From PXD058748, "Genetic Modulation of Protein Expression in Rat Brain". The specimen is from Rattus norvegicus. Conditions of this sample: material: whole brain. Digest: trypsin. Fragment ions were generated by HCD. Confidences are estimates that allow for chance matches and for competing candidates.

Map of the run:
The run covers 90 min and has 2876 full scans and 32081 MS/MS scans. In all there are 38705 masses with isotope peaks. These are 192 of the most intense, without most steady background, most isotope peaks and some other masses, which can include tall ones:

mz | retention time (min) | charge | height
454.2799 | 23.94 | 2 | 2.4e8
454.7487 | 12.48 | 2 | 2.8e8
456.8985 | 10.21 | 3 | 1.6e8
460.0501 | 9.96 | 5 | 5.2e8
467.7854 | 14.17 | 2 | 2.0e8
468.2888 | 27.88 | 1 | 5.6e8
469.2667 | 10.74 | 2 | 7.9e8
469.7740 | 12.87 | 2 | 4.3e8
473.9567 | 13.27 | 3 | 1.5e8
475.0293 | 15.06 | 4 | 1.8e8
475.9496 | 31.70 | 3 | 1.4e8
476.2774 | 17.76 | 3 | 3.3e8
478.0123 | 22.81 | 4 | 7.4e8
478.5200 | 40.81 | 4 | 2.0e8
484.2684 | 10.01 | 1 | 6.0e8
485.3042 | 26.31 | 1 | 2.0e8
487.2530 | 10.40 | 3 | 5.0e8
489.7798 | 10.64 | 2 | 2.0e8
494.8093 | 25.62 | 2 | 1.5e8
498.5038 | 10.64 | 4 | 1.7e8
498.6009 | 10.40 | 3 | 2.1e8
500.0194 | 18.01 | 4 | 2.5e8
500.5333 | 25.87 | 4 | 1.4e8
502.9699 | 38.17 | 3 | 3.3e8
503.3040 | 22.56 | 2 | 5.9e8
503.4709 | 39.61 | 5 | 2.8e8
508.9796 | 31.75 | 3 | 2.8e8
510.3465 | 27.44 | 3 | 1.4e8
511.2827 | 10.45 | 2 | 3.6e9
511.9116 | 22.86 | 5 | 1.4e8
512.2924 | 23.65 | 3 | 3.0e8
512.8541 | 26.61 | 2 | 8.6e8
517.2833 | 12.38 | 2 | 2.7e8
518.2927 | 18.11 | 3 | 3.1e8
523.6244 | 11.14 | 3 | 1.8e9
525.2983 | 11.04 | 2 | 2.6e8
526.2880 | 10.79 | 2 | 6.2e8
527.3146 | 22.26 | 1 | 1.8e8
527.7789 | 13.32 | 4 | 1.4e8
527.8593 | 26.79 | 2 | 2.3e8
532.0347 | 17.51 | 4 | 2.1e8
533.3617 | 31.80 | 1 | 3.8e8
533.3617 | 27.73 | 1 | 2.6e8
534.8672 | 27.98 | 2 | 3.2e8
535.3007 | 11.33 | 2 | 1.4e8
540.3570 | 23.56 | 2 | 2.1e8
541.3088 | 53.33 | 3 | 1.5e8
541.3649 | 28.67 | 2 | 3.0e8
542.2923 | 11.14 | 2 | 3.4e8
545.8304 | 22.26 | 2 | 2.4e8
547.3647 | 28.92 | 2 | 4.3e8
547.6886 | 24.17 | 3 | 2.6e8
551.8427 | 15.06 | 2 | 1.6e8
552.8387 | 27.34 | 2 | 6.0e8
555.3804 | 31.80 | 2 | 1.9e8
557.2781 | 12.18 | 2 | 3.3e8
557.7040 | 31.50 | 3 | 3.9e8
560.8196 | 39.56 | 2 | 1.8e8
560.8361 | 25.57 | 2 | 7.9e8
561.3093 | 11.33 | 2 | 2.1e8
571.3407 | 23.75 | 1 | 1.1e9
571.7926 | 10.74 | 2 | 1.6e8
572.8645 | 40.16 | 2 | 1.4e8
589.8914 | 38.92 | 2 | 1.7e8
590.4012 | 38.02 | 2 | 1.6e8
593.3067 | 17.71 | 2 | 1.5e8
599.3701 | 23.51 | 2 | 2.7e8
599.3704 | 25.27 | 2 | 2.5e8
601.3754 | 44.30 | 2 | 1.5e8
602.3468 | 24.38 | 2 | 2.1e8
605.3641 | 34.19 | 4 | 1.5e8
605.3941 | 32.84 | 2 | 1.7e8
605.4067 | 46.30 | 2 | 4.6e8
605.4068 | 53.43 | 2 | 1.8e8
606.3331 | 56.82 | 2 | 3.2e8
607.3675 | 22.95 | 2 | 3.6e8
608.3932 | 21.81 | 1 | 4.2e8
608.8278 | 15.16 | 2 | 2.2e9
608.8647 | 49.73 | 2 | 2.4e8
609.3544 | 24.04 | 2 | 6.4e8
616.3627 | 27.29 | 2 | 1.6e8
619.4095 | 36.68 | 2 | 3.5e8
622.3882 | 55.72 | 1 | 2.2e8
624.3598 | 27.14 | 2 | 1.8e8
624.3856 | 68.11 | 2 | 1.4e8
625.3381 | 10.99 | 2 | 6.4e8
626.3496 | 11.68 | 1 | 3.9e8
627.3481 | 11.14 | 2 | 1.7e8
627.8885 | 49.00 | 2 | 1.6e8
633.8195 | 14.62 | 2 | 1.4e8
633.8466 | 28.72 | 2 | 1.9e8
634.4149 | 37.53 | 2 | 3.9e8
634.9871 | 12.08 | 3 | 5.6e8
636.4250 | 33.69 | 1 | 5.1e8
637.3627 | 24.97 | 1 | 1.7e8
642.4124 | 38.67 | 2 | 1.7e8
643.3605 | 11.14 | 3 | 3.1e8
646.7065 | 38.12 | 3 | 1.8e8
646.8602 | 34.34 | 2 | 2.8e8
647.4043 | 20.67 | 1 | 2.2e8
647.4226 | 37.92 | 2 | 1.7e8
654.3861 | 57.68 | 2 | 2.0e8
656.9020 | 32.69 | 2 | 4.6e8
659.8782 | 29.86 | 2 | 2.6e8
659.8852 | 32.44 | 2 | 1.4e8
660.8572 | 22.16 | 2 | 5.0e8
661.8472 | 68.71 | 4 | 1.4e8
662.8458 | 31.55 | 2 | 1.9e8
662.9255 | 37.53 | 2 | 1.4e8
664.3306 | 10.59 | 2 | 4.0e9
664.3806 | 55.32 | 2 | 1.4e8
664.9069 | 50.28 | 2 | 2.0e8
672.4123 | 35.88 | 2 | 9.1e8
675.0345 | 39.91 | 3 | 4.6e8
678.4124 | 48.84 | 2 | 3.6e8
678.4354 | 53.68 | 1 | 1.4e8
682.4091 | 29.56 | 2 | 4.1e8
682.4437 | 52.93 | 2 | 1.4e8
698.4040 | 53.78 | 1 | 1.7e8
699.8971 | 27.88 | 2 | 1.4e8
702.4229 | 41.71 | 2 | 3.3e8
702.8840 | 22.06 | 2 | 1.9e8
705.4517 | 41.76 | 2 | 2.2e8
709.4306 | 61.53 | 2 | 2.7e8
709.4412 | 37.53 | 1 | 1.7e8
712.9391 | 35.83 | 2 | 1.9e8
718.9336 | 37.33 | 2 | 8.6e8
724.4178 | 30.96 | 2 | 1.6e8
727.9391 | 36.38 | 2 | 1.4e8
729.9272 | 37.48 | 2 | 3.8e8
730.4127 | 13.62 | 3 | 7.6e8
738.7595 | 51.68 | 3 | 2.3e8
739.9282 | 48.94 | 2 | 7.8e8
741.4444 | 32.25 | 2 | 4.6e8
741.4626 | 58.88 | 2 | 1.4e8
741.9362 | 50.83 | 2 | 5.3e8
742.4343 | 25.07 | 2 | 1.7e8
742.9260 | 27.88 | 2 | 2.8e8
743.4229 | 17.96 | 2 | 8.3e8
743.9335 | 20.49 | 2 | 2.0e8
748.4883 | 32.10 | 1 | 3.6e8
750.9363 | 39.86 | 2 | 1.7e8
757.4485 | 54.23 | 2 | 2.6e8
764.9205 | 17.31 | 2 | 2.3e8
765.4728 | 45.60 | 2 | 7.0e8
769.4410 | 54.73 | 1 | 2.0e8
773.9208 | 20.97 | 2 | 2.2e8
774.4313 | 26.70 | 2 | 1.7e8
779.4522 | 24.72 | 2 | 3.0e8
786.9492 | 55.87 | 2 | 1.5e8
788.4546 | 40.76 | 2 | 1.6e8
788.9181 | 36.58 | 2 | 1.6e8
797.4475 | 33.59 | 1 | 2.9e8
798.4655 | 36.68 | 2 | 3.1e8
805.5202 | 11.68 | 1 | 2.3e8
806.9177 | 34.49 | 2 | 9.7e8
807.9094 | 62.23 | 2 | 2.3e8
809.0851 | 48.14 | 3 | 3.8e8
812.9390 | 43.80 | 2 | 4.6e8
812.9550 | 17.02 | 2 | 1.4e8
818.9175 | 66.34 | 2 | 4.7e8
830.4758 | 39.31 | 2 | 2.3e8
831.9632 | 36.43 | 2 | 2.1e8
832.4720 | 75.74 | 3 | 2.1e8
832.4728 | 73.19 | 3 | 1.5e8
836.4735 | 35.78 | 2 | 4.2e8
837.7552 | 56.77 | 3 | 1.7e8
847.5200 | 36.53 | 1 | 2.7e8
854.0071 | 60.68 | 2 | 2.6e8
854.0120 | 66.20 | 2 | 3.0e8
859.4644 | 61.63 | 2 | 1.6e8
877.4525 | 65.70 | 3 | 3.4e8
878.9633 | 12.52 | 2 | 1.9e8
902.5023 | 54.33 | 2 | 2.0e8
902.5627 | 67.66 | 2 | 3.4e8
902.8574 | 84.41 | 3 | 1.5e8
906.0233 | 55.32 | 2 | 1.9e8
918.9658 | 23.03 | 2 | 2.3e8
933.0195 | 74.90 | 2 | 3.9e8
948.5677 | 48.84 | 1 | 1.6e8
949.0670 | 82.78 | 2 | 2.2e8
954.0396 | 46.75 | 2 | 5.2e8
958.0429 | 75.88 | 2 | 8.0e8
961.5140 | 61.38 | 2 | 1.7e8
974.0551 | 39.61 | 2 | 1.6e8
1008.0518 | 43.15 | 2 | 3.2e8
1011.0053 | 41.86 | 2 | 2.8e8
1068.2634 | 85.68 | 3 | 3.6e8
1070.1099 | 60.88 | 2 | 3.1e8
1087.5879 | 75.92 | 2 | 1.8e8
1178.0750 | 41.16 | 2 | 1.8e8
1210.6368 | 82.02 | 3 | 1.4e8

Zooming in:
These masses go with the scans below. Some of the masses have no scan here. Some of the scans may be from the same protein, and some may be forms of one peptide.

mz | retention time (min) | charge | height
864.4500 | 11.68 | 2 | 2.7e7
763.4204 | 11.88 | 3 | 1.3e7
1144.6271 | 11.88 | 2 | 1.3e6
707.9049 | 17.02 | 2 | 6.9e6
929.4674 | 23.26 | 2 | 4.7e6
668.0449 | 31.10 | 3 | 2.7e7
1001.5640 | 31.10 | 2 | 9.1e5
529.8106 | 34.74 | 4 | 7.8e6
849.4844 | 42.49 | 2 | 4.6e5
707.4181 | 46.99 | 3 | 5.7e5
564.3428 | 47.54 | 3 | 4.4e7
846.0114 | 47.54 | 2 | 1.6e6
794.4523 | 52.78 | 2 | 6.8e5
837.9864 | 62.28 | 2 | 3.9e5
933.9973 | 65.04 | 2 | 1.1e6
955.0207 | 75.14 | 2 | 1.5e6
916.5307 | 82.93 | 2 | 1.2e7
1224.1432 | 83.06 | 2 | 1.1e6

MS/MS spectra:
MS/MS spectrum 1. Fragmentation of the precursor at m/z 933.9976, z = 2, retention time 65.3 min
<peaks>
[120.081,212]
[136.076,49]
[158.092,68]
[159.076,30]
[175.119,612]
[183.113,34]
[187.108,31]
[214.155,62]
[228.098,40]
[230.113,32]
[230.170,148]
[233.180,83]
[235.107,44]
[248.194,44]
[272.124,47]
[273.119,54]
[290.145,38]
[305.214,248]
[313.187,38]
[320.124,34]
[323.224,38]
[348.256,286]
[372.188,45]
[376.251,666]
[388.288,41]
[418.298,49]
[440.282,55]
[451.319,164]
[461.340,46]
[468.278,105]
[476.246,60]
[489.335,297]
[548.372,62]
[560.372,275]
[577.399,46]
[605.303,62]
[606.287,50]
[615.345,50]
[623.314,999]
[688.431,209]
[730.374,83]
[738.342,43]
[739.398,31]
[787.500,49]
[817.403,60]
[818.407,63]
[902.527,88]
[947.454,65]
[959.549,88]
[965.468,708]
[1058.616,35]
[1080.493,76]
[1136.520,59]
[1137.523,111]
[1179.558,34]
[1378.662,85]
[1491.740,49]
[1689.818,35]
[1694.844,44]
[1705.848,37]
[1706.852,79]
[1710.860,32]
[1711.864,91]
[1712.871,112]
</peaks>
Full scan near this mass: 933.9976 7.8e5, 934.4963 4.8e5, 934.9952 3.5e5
Peptide call: [+304.2071]-ALAQVDGVADFSVDR
Confidence: 0.99
Alternatives: none in contention
Source protein: Oxygen-dependent coproporphyrinogen-III oxidase, mitochondrial (Cpox, Q3B7D0)
Fragment ions:
- y5, 623.31
- y9, 965.47
- b1, 376.25
- y1, 175.12
- b2, 489.34
- a1, 348.26
- b3, 560.37
- cleaved tag, 305.21
- imm(F), 120.08
- b4, 688.43
- b6, 902.53
- b7, 959.55
- y13, 1378.66
- y10, 1080.49
- y1-NH3, 158.09
- y9-H2O, 947.45
- y5-H2O, 605.30
- y4, 476.25
- y2-NH3, 273.12
- y5-NH3, 606.29
- y14, 1491.74
- b5, 787.50
- VDG internal, 272.12
- a2, 461.34
- y3-NH3, 372.19
- FS internal, 235.11
- y6, 738.34
- y2, 290.15
- LAQ internal, 313.19
- b8, 1058.62
- y11, 1179.56
- SV internal, 187.11

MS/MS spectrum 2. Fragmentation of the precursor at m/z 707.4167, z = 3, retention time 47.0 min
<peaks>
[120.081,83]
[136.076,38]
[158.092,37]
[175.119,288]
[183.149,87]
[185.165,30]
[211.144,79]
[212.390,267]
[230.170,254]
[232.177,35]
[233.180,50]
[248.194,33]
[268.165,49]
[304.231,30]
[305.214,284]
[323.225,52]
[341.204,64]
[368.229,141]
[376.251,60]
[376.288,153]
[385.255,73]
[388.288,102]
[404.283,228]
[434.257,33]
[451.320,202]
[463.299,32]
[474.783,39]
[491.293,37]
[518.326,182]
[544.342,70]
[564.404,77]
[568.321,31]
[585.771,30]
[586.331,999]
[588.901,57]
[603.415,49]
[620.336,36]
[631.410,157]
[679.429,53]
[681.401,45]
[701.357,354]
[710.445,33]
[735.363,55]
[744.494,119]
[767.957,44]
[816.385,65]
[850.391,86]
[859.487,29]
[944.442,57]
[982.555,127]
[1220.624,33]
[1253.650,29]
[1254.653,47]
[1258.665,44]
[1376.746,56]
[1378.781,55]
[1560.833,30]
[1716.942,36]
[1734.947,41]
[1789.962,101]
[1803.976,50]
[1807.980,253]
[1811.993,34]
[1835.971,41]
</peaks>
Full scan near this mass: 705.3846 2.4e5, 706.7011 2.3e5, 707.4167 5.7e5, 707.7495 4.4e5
Peptide call: [+304.2071]-VNLIK[+304.2071]QDDGGSPIR
Confidence: 0.99
Alternatives: none in contention
Source protein: Neural cell adhesion molecule 1 (Ncam1, P13596)
Fragment ions:
- y6, 586.33
- y7, 701.36
- y1, 175.12
- cleaved tag, 305.21
- b1, 404.28
- b2, 518.33
- b3, 631.41
- a1, 376.29
- y3-NH3, 368.23
- b4, 744.49
- PI-CO internal, 183.15
- PI internal, 211.14
- y3, 385.26
- y8, 816.39
- y9, 944.44
- b5++, 588.90
- y10, 1376.75
- a3, 603.42
- b8++, 767.96
- y1-NH3, 158.09
- y13, 1716.94
- b7++, 710.45
- y6-H2O, 568.32
- b11-H2O++, 859.49

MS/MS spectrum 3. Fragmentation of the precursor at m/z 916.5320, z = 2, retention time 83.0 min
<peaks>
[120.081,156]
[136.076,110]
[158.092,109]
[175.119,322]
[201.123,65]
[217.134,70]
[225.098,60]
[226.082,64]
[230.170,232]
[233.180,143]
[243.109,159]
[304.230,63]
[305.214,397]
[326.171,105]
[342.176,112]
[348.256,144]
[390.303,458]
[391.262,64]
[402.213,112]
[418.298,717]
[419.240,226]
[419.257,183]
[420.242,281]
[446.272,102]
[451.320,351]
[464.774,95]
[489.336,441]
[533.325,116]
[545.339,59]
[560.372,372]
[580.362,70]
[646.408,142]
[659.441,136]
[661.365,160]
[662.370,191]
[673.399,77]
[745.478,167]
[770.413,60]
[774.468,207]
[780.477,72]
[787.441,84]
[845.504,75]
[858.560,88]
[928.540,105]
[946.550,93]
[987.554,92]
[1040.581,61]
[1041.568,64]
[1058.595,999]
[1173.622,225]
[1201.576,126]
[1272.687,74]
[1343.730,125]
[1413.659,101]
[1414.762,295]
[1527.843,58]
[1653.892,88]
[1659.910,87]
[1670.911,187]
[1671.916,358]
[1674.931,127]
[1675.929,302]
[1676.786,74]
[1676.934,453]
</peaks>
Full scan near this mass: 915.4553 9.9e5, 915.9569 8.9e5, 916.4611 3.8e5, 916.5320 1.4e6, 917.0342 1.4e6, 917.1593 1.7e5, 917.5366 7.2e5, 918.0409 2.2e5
Peptide call: [+304.2071]-LAAVDATVNQVLASR
Confidence: 0.99
Alternatives: none in contention
Source protein: Protein disulfide-isomerase A6 (Pdia6, Q63081)
Fragment ions:
- y10, 1058.60
- b1, 418.30
- a1, 390.30
- b2, 489.34
- cleaved tag, 305.21
- b3, 560.37
- y1, 175.12
- y14, 1414.76
- y11, 1173.62
- b5, 774.47
- NQ internal, 243.11
- b4, 659.44
- y13, 1343.73
- VNQ internal, 342.18
- y1-NH3, 158.09
- b7-H2O, 928.54
- y4, 446.27
- b7, 946.55
- y9, 987.55
- y7, 787.44
- y6, 673.40
- b6, 845.50
- y12, 1272.69
- TV internal, 201.12
- y10-NH3, 1041.57
- y10-H2O, 1040.58
- y7-NH3, 770.41
- y5, 545.34

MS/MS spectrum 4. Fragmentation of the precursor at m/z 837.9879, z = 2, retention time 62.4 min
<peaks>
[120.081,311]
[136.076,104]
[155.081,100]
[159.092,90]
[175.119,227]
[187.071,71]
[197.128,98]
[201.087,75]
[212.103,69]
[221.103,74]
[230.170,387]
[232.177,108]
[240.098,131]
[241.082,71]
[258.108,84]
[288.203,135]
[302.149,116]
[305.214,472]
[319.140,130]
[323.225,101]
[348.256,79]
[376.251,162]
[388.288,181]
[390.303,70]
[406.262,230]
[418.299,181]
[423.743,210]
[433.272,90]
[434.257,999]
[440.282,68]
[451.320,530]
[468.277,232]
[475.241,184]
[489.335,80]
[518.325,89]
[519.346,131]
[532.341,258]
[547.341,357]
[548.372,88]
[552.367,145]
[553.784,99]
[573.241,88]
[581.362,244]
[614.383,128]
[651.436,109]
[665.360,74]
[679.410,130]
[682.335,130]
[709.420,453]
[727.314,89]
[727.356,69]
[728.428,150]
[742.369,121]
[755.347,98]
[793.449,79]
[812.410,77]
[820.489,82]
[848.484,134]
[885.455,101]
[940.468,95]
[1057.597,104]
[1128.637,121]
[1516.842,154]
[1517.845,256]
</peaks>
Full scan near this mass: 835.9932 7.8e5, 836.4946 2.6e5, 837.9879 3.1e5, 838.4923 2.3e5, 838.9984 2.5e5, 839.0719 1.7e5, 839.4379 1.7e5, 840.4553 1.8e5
Peptide call: [+304.2071]-ELPGFVNYK[+304.2071]
Confidence: 0.99
Alternatives: none in contention
Source protein: Interferon-induced GTP-binding protein Mx2 (Mx2, P18589) (or a close relative)
Fragment ions:
- b1, 434.26
- y1, 451.32
- cleaved tag, 305.21
- b2, 547.34
- imm(F), 120.08
- a1, 406.26
- y3, 728.43
- b5, 848.48
- a2, 519.35
- y2, 614.38
- y7, 1128.64
- PGF internal, 302.15
- imm(Y), 136.08
- a5, 820.49

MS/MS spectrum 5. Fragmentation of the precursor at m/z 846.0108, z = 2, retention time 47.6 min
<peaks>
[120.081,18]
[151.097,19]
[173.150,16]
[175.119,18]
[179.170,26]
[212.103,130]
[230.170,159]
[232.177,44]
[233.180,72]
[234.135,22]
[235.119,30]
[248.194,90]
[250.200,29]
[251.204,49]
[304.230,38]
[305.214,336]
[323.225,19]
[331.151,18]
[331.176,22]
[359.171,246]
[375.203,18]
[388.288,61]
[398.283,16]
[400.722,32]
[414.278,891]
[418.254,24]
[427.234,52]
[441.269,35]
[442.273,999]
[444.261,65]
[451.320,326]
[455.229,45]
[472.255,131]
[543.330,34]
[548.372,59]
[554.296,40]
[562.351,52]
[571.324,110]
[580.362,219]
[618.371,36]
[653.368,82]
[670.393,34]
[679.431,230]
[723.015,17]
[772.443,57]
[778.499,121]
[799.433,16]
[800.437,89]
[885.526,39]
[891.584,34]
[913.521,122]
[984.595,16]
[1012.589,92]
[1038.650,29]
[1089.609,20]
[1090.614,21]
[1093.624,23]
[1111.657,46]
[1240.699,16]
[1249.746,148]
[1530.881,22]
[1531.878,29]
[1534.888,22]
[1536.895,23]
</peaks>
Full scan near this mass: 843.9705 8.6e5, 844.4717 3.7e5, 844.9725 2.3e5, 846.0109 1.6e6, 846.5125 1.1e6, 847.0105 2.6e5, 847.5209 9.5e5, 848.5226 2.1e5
Peptide call: [+304.2071]-HPNFLVVEK[+304.2071]
Confidence: 0.99
Alternatives: none in contention
Source protein: V-type proton ATPase subunit F (Atp6v1f, P50408)
Fragment ions:
- b1, 442.27
- a1, 414.28
- cleaved tag, 305.21
- y1, 451.32
- PNF internal, 359.17
- y3, 679.43
- y2, 580.36
- y8, 1249.75
- PNFL internal, 472.26
- PN internal, 212.10
- b5, 913.52
- y4, 778.50
- PNFLV internal, 571.32
- b6, 1012.59
- b4, 800.44
- b3, 653.37
- a4, 772.44
- y2-H2O, 562.35
- b7, 1111.66
- a5, 885.53
- LVVE internal, 441.27
- PNFLVV internal, 670.39
- y5, 891.58
- b4++, 400.72
- y6, 1038.65
- imm(F), 120.08
- NFL internal, 375.20
- b8, 1240.70
- a6, 984.60

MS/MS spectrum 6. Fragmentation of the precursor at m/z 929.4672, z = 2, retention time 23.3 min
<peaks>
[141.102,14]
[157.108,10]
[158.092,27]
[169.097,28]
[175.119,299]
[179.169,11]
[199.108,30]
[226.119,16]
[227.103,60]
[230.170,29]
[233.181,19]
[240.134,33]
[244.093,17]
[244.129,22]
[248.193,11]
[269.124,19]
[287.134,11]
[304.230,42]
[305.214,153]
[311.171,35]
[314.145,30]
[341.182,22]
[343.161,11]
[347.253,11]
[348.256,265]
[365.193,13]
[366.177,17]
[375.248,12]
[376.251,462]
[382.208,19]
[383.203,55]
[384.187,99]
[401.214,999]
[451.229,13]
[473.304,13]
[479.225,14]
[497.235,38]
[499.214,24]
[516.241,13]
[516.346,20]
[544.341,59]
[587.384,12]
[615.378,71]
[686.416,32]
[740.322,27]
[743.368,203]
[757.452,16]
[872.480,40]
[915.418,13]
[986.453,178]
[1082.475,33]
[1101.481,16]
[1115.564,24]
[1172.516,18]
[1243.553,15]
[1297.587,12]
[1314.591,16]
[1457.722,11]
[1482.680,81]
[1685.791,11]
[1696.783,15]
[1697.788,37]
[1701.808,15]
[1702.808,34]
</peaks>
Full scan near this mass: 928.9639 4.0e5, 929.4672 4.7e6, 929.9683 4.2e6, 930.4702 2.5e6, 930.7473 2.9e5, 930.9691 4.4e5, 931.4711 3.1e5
Peptide call: [+304.2071]-APAAAADAGDVQDPER
Confidence: 0.99
Alternatives: none in contention
Source protein: Similar to human chromosome 1 open reading frame 198 (C19h1orf198, D3ZY47)
Fragment ions:
- y3, 401.21
- b1, 376.25
- y1, 175.12
- a1, 348.26
- y6, 743.37
- y9, 986.45
- cleaved tag, 305.21
- y3-NH3, 384.19
- y15, 1482.68
- b4, 615.38
- PE internal, 227.10
- b3, 544.34
- y3-H2O, 383.20
- b7, 872.48
- PAAAAD internal, 497.24
- PAAA internal, 311.17
- PAA internal, 240.13
- b5, 686.42
- PE-CO internal, 199.11
- PA internal, 169.10
- y1-NH3, 158.09
- b10, 1115.56
- y4-NH3, 499.21
- a3, 516.35
- PAAAA internal, 382.21
- y11, 1172.52
- QD internal, 244.09
- y13, 1314.59
- y10, 1101.48
- b6, 757.45
- y12, 1243.55
- PA-CO internal, 141.10
- b2, 473.30
- y4, 516.24
- y8, 915.42
- a4, 587.38
- DVQ internal, 343.16
- y2-NH3, 287.13
- b13, 1457.72
- y1-H2O, 157.11

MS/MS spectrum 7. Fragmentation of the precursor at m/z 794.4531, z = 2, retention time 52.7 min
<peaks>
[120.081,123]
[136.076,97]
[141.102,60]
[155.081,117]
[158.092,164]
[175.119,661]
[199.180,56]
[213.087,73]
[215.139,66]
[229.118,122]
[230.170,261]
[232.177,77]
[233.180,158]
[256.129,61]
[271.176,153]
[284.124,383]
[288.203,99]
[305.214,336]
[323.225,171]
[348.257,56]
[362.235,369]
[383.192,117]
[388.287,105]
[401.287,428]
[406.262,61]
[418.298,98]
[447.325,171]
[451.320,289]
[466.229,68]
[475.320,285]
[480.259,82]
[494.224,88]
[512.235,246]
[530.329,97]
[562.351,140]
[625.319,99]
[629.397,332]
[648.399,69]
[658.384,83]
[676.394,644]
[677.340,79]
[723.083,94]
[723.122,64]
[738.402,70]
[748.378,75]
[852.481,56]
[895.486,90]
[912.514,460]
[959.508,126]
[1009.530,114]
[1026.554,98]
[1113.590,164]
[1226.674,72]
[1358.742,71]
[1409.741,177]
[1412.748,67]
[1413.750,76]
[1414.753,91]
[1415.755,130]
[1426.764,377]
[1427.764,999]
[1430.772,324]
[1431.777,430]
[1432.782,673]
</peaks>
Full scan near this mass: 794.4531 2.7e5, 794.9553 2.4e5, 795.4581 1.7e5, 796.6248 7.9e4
Peptide call: [+304.2071]-GLSNPGEVEILR
Confidence: 0.99
Alternatives: none in contention
Source protein: Retinoic acid receptor RXR-beta (Rxrb, P49743)
Fragment ions:
- y1, 175.12
- b4, 676.39
- y8, 912.51
- y3, 401.29
- PGE internal, 284.12
- b1, 362.24
- cleaved tag, 305.21
- y5, 629.40
- b2, 475.32
- PGEVE internal, 512.24
- a2, 447.33
- y1-NH3, 158.09
- y10, 1113.59
- y2-NH3, 271.18
- b3, 562.35
- b7, 959.51
- PGEV internal, 383.19
- y9-NH3, 1009.53
- y2, 288.20
- PGEVEI internal, 625.32
- y9, 1026.55
- y4, 530.33
- y8-NH3, 895.49
- b4-H2O, 658.38
- y11, 1226.67
- a4, 648.40

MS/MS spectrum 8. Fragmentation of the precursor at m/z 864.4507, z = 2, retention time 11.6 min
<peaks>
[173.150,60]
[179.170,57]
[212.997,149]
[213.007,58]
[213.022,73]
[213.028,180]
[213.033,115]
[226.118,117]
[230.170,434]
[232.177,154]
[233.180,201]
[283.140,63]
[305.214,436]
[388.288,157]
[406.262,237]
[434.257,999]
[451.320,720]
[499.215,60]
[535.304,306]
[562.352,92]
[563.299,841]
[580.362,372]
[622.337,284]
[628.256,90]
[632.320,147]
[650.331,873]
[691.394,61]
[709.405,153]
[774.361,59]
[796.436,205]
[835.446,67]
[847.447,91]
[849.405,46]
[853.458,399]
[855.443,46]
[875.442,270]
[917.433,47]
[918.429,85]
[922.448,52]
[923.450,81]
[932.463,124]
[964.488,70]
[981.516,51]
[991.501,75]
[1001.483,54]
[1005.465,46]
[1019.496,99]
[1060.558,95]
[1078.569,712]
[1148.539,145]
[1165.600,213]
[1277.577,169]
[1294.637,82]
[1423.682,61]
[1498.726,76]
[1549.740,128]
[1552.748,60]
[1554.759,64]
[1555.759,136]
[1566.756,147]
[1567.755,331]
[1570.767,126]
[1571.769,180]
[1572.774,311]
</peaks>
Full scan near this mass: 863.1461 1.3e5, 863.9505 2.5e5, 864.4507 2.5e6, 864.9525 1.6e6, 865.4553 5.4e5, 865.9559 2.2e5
Peptide call: [+304.2071]-EESPQGSEEK[+304.2071]
Confidence: 0.99
Alternatives: none in contention
Source protein: Ankyrin 2 (Ank2, A0A0G2KAS9)
Fragment ions:
- b1, 434.26
- b3, 650.33
- b2, 563.30
- y1, 451.32
- y7, 1078.57
- cleaved tag, 305.21
- y5, 853.46
- y2, 580.36
- a2, 535.30
- a3, 622.34
- b5, 875.44
- a1, 406.26
- y8, 1165.60
- y4, 796.44
- b9, 1277.58
- y3, 709.41
- b3-H2O, 632.32
- b8, 1148.54
- b6, 932.46
- PQ internal, 226.12
- b7, 1019.50
- y7-H2O, 1060.56
- y2-H2O, 562.35
- a5, 847.45
- PQGSEE internal, 628.26
- y9, 1294.64
- a7, 991.50
- y6-NH3, 964.49
- y5-H2O, 835.45
- PQG internal, 283.14
- y3-H2O, 691.39
- PQGSE internal, 499.22
- b7-H2O, 1001.48
- y6, 981.52
- precursor-H2O++, 855.44

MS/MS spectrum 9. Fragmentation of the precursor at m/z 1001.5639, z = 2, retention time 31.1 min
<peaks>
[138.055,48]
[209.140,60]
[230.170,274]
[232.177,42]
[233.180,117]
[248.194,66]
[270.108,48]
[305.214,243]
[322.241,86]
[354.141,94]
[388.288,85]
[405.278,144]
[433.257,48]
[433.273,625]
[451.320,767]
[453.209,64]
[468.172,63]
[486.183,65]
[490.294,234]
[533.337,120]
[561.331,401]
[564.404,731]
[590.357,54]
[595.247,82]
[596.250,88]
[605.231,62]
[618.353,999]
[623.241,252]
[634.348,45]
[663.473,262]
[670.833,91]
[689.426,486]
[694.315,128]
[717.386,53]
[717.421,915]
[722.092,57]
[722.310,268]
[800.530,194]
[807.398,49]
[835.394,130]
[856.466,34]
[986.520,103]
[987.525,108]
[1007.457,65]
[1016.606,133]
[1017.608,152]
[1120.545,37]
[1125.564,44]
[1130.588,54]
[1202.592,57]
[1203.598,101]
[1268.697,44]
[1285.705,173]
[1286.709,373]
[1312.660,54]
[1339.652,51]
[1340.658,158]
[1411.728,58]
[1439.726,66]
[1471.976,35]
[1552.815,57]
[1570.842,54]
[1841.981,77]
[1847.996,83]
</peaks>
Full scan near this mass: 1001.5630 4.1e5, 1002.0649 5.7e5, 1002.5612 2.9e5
Peptide call: [+304.2071]-QGAGVPGDSEHVLK[+304.2071]
Confidence: 0.99
Alternatives: none in contention
Source protein: Ankyrin 2 (Ank2, A0A0G2KAS9)
Fragment ions:
- b4, 618.35
- b5, 717.42
- y1, 451.32
- y2, 564.40
- b1, 433.27
- a5, 689.43
- b3, 561.33
- y3, 663.47
- PGDSEH internal, 623.24
- cleaved tag, 305.21
- b2, 490.29
- y4, 800.53
- y9, 1285.71
- y6 13C, 1017.61
- a1, 405.28
- y6, 1016.61
- a3, 533.34
- b8 13C, 987.53
- b8, 986.52
- SEH internal, 354.14
- PGDSE internal, 486.18
- SEHV internal, 453.21
- y13-NH3, 1552.82
- b10, 1202.59
- a4, 590.36
- b11, 1339.65
- PGD internal, 270.11
- y9-H2O++, 634.35

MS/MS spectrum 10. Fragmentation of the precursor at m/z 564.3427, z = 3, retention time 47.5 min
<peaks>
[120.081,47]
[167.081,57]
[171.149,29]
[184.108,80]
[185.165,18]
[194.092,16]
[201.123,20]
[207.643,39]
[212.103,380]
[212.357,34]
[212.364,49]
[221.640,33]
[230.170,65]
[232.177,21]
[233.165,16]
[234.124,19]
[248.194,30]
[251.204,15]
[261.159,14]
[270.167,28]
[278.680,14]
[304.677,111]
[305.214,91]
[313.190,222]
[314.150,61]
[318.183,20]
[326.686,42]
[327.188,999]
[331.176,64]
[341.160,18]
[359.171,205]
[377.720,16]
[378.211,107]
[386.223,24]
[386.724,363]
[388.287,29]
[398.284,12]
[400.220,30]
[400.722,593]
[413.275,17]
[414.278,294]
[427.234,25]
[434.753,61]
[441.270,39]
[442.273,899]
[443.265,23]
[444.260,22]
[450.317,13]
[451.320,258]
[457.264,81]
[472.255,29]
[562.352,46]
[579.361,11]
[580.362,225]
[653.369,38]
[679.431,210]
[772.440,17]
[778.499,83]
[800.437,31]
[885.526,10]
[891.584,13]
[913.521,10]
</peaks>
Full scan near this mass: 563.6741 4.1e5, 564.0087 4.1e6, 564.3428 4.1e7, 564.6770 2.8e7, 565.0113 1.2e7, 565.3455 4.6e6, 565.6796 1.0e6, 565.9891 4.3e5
The same neutral mass as scan 5, at another charge and at about the same time. The peaks in common include scan 5's b4, b4++, b5, y1, y2, y3, y4 and y5.
Peptide call: [+304.2071]-HPNFLVVEK[+304.2071]
Confidence: 0.99
Alternatives: none in contention
Source protein: V-type proton ATPase subunit F (Atp6v1f, P50408)
Fragment ions:
- b3++, 327.19
- b1, 442.27
- b4++, 400.72
- PN internal, 212.10
- a1, 414.28
- y1, 451.32
- y2, 580.36
- y3, 679.43
- PNF internal, 359.17
- cleaved tag, 305.21
- y4, 778.50
- b5++, 457.26
- PN-CO internal, 184.11
- imm(F), 120.08
- y2-H2O, 562.35
- LVVE internal, 441.27
- b3, 653.37
- b1++, 221.64
- b4, 800.44
- PNFL internal, 472.26
- b2++, 270.17
- b3-H2O++, 318.18
- a4, 772.44
- b2-H2O++, 261.16
- y5, 891.58
- b5, 913.52
- a5, 885.53

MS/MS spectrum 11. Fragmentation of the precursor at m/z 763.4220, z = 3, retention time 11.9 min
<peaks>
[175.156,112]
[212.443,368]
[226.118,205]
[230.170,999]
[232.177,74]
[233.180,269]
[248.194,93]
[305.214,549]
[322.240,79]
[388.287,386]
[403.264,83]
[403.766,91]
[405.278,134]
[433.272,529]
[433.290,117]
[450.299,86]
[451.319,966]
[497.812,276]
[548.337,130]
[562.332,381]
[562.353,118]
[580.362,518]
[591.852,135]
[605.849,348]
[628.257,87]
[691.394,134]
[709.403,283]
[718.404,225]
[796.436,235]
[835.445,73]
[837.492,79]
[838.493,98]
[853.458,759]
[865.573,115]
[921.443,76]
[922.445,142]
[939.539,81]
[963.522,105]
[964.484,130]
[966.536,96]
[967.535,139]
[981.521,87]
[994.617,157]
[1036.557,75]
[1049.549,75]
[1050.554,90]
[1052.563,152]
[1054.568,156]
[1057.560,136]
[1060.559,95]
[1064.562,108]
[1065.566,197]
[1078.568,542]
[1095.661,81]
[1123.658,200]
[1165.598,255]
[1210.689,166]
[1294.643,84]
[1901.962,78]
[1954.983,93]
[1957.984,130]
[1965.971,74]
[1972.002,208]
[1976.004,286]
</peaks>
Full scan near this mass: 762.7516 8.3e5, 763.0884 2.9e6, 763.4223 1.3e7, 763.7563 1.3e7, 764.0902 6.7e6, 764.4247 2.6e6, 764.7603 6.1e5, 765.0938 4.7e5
Relative to scan 8, this peptide measures about 560.36 Da heavier. The peaks in common include that scan's y2, y3, y4, y5, y6, y7, y8 and y9. Shifted by that mass: scan 8's b1 to 994.62 (b3 here), b2 to 1123.66 (b4 here), b3 to 1210.69 (b5 here).
Peptide call: [+304.2071]-QK[+304.2071]EESPQGSEEK[+304.2071]
Confidence: 0.99
Alternatives: none in contention
Source protein: Ankyrin 2 (Ank2, A0A0G2KAS9)
Fragment ions:
- y1, 451.32
- y5, 853.46
- cleaved tag, 305.21
- y7, 1078.57
- b1, 433.27
- y2, 580.36
- b4++, 562.33
- b5++, 605.85
- y3, 709.40
- b3++, 497.81
- y8, 1165.60
- y4, 796.44
- b7++, 718.40
- PQ internal, 226.12
- b4, 1123.66
- b5, 1210.69
- b3, 994.62
- a1, 405.28
- y3-H2O, 691.39
- y6-NH3, 964.48
- y2-H2O, 562.35
- b2++, 433.29
- b2, 865.57
- y7-H2O, 1060.56
- PQGSEE internal, 628.26
- y6, 981.52
- y9, 1294.64
- a4, 1095.66
- y5-H2O, 835.45

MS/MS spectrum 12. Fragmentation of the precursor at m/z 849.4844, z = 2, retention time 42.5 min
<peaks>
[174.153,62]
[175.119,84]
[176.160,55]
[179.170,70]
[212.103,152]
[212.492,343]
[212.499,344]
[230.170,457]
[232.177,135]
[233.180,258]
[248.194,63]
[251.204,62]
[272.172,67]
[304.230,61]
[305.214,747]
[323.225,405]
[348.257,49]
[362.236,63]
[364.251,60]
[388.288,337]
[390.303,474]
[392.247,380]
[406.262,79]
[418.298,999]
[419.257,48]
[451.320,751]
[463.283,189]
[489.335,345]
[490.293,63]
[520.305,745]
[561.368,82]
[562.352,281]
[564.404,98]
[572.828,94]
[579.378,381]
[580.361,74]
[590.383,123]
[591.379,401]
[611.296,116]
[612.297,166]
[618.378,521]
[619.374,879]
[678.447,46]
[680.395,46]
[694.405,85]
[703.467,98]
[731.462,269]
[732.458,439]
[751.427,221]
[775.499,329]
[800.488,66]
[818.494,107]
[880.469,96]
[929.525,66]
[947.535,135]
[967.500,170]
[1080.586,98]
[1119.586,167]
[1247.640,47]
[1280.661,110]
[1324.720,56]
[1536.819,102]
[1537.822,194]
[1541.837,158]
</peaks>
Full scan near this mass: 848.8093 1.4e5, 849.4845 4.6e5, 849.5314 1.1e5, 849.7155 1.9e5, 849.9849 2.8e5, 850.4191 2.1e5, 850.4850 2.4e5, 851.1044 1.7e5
Peptide call: [+304.2071]-IAELSEGDQK[+304.2071]
Confidence: 0.99
Alternatives: none in contention
Source protein: GTP-binding protein 4 (rCG_30555, A6KN11)
Fragment ions:
- b1, 418.30
- y1, 451.32
- cleaved tag, 305.21
- b3, 618.38
- a1, 390.30
- y2, 579.38
- b2, 489.34
- y2-NH3, 562.35
- b4, 731.46
- y4, 751.43
- y6, 967.50
- b8, 1119.59
- b6, 947.54
- a3, 590.38
- y9, 1280.66
- b5, 818.49
- a4, 703.47
- y7, 1080.59
- y5, 880.47
- y3, 694.41
- y2-H2O, 561.37
- b5-H2O, 800.49
- b6-H2O, 929.53
- b9, 1247.64

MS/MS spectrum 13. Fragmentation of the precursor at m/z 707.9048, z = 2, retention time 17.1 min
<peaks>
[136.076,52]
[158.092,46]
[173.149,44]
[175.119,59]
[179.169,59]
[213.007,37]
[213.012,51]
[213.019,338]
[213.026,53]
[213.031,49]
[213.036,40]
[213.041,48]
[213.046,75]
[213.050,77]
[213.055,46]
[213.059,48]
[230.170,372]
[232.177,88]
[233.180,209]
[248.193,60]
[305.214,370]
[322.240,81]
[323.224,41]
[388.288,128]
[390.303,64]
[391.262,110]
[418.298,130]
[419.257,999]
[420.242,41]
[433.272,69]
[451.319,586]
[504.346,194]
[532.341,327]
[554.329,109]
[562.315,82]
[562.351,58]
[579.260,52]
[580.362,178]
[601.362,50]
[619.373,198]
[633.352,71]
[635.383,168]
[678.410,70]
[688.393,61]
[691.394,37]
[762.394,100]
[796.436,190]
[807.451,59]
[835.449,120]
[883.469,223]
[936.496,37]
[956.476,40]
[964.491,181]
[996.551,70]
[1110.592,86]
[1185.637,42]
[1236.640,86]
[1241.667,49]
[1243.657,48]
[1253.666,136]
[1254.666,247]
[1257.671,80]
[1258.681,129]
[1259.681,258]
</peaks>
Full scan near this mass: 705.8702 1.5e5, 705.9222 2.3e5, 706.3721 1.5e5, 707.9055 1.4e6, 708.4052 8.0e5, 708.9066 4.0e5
Peptide call: [+304.2071]-NISSEEK[+304.2071]
Confidence: 0.95
Alternatives: none in contention
Source protein: Neural cell adhesion molecule 1 (Ncam1, P13596)
Fragment ions:
- b1, 419.26
- y1, 451.32
- cleaved tag, 305.21
- b2, 532.34
- y5, 883.47
- b3, 619.37
- a2, 504.35
- y4, 796.44
- b6, 964.49
- y2, 580.36
- b5, 835.45
- a1, 391.26
- y6, 996.55
- b4-H2O, 688.39
- a5, 807.45
- y2-H2O, 562.35
- b3-H2O, 601.36
- y3-H2O, 691.39
- a6, 936.50

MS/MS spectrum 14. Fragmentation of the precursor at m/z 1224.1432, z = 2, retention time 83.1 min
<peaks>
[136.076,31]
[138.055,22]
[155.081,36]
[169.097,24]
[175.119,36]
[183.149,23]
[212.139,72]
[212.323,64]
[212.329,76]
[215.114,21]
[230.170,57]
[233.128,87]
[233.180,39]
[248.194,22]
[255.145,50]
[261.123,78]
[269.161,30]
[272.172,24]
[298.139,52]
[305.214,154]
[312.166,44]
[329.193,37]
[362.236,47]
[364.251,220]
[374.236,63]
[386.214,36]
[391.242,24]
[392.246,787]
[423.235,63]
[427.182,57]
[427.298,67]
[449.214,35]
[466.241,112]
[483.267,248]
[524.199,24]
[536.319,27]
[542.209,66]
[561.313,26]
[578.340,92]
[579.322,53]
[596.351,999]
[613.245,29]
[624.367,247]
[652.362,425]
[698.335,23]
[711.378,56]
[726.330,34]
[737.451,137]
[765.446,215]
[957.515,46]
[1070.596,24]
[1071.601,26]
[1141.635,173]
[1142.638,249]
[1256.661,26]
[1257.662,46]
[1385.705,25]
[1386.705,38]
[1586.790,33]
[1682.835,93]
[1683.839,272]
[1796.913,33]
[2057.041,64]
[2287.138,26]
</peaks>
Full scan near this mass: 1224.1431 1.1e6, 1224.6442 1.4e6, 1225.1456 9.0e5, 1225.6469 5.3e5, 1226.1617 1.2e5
Peptide call: [+304.2071]-SPYLPAEEDALFVDLPGGPR
Confidence: 0.99
Alternatives: none in contention
Source protein: Pleckstrin homology domain containing A7 (Plekha7, A0A8I6A1V7)
Fragment ions:
- y6, 596.35
- b1, 392.25
- b3, 652.36
- y5, 483.27
- a3, 624.37
- a1, 364.25
- b4, 765.45
- y11, 1141.64
- cleaved tag, 305.21
- a4, 737.45
- y5-NH3, 466.24
- y16, 1682.84
- PY-CO internal, 233.13
- PY internal, 261.12
- PAEED internal, 542.21
- PAEE internal, 427.18
- y7, 711.38
- y6-NH3, 579.32
- PAE internal, 298.14
- y2-NH3, 255.15
- y9, 957.52
- y3-NH3, 312.17
- y13 13C, 1386.71
- y3, 329.19
- y4, 386.21
- PG internal, 155.08
- y1, 175.12
- imm(Y), 136.08
- PAEEDA internal, 613.25
- y10 13C, 1071.60
- y12, 1256.66
- y13, 1385.71
- y10, 1070.60
- y2, 272.17
- PA internal, 169.10

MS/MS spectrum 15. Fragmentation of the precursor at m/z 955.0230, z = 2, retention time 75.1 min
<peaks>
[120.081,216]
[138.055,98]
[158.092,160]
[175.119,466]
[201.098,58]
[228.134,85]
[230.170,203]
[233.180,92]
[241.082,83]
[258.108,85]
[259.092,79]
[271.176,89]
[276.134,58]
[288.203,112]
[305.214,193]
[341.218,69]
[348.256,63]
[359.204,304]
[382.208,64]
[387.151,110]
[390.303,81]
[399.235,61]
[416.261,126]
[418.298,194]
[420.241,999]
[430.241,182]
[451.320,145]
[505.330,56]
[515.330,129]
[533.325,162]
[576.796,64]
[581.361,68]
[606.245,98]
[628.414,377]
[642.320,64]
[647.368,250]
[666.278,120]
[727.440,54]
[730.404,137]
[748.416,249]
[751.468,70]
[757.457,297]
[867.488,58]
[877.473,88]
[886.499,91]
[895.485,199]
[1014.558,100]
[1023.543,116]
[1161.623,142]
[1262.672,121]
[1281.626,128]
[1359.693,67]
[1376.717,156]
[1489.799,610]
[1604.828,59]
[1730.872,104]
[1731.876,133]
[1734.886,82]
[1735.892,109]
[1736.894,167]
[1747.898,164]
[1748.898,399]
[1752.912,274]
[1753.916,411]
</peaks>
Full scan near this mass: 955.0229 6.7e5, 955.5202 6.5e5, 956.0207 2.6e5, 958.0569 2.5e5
Peptide call: [+304.2071]-DINTFQEEIVQLR
Confidence: 0.99
Alternatives: none in contention
Source protein: GRIP and coiled-coil domain-containing protein 2 (Gcc2, D3ZZL9)
Fragment ions:
- b1, 420.24
- y12, 1489.80
- y1, 175.12
- y5, 628.41
- y6, 757.46
- b3, 647.37
- b4, 748.42
- imm(F), 120.08
- b5, 895.49
- cleaved tag, 305.21
- b2, 533.33
- y1-NH3, 158.09
- y11, 1376.72
- y9, 1161.62
- b4-H2O, 730.40
- y4, 515.33
- b8, 1281.63
- y3, 416.26
- y10, 1262.67
- b6, 1023.54
- y2, 288.20
- QEE internal, 387.15
- y8, 1014.56
- y7, 886.50
- y2-NH3, 271.18
- b5-H2O, 877.47
- QE internal, 258.11
- IN internal, 228.13
- EE-H2O internal, 241.08
- EE internal, 259.09
- IVQ internal, 341.22
- y11-NH3, 1359.69
- y3-NH3, 399.24
- a5, 867.49
- FQ internal, 276.13
- a2, 505.33

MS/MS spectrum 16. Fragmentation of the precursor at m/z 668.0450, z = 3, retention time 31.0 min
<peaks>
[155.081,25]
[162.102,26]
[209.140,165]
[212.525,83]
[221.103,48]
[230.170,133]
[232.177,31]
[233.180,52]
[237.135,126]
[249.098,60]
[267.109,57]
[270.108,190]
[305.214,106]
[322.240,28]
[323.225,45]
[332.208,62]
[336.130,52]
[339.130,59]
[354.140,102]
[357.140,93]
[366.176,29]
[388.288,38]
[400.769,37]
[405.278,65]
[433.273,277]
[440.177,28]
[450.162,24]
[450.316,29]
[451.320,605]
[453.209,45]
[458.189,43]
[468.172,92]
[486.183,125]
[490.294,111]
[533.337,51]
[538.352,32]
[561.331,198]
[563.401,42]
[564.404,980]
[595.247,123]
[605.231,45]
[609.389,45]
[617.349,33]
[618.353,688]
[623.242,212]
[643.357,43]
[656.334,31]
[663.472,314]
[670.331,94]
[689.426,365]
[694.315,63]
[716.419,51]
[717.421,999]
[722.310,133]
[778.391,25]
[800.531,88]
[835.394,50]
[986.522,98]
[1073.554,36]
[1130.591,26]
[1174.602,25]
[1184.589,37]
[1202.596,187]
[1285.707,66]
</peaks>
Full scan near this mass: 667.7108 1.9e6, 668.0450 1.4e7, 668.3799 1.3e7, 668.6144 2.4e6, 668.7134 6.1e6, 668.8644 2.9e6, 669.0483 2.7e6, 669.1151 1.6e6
The same neutral mass as scan 9, at another charge and at about the same time. Recurring here: scan 9's b5, b8, b10, y1, y2, y3, y4 and y9.
Peptide call: [+304.2071]-QGAGVPGDSEHVLK[+304.2071]
Confidence: 0.99
Alternatives: none in contention
Source protein: Ankyrin 2 (Ank2, A0A0G2KAS9)
Fragment ions:
- b5, 717.42
- y2, 564.40
- b4, 618.35
- y1, 451.32
- a5, 689.43
- y3, 663.47
- b1, 433.27
- PGDSEH internal, 623.24
- b3, 561.33
- PGD internal, 270.11
- b10, 1202.60
- HV-CO internal, 209.14
- HV internal, 237.14
- PGDSE internal, 486.18
- b2, 490.29
- cleaved tag, 305.21
- SEH internal, 354.14
- b8, 986.52
- b11++, 670.33
- PGDS internal, 357.14
- y4, 800.53
- y9, 1285.71
- a1, 405.28
- EH-H2O internal, 249.10
- EH internal, 267.11
- SEH-H2O internal, 336.13
- a3, 533.34
- SEHV internal, 453.21
- y9++, 643.36
- b10-H2O, 1184.59
- y4++, 400.77
- b9, 1073.55
- EHV internal, 366.18
- PG internal, 155.08
- a10, 1174.60

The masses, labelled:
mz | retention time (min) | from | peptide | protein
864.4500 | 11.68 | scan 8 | [+304.2071]-EESPQGSEEK[+304.2071] | Ank2
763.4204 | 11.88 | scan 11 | [+304.2071]-QK[+304.2071]EESPQGSEEK[+304.2071] | Ank2
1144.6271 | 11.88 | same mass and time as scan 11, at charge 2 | [+304.2071]-QK[+304.2071]EESPQGSEEK[+304.2071] | Ank2
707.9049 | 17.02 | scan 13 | [+304.2071]-NISSEEK[+304.2071] | Ncam1
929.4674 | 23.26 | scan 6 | [+304.2071]-APAAAADAGDVQDPER | C19h1orf198
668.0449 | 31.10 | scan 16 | [+304.2071]-QGAGVPGDSEHVLK[+304.2071] | Ank2
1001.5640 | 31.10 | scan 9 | [+304.2071]-QGAGVPGDSEHVLK[+304.2071] | Ank2
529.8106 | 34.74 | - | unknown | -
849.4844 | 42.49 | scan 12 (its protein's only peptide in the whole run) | [+304.2071]-IAELSEGDQK[+304.2071] | GTP-binding protein 4 (A6KN11) (rests on one peptide)
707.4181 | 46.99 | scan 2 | [+304.2071]-VNLIK[+304.2071]QDDGGSPIR | Ncam1
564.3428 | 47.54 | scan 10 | [+304.2071]-HPNFLVVEK[+304.2071] | Atp6v1f
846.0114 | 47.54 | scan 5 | [+304.2071]-HPNFLVVEK[+304.2071] | Atp6v1f
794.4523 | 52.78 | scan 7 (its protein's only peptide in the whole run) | [+304.2071]-GLSNPGEVEILR | Rxrb (rests on one peptide)
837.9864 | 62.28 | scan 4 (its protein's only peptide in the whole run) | [+304.2071]-ELPGFVNYK[+304.2071] | Mx2 (or a close relative) (rests on one peptide)
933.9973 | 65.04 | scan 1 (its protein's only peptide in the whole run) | [+304.2071]-ALAQVDGVADFSVDR | Cpox (rests on one peptide)
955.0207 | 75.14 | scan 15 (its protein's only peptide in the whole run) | [+304.2071]-DINTFQEEIVQLR | Gcc2 (rests on one peptide)
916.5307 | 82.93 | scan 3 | [+304.2071]-LAAVDATVNQVLASR | Pdia6
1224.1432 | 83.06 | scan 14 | [+304.2071]-SPYLPAEEDALFVDLPGGPR | Plekha7

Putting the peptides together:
- Scans 2 and 13: 2 peptides of Neural cell adhesion molecule 1 (Ncam1, P13596). These scans cover residues 348-354 and 630-643 of its 858 residues.
- Scans 8, 9, 11 and 16: 3 peptides of Ankyrin 2 (Ank2, A0A0G2KAS9). These scans cover residues 1729-1740 and 2309-2322 of its 4013 residues.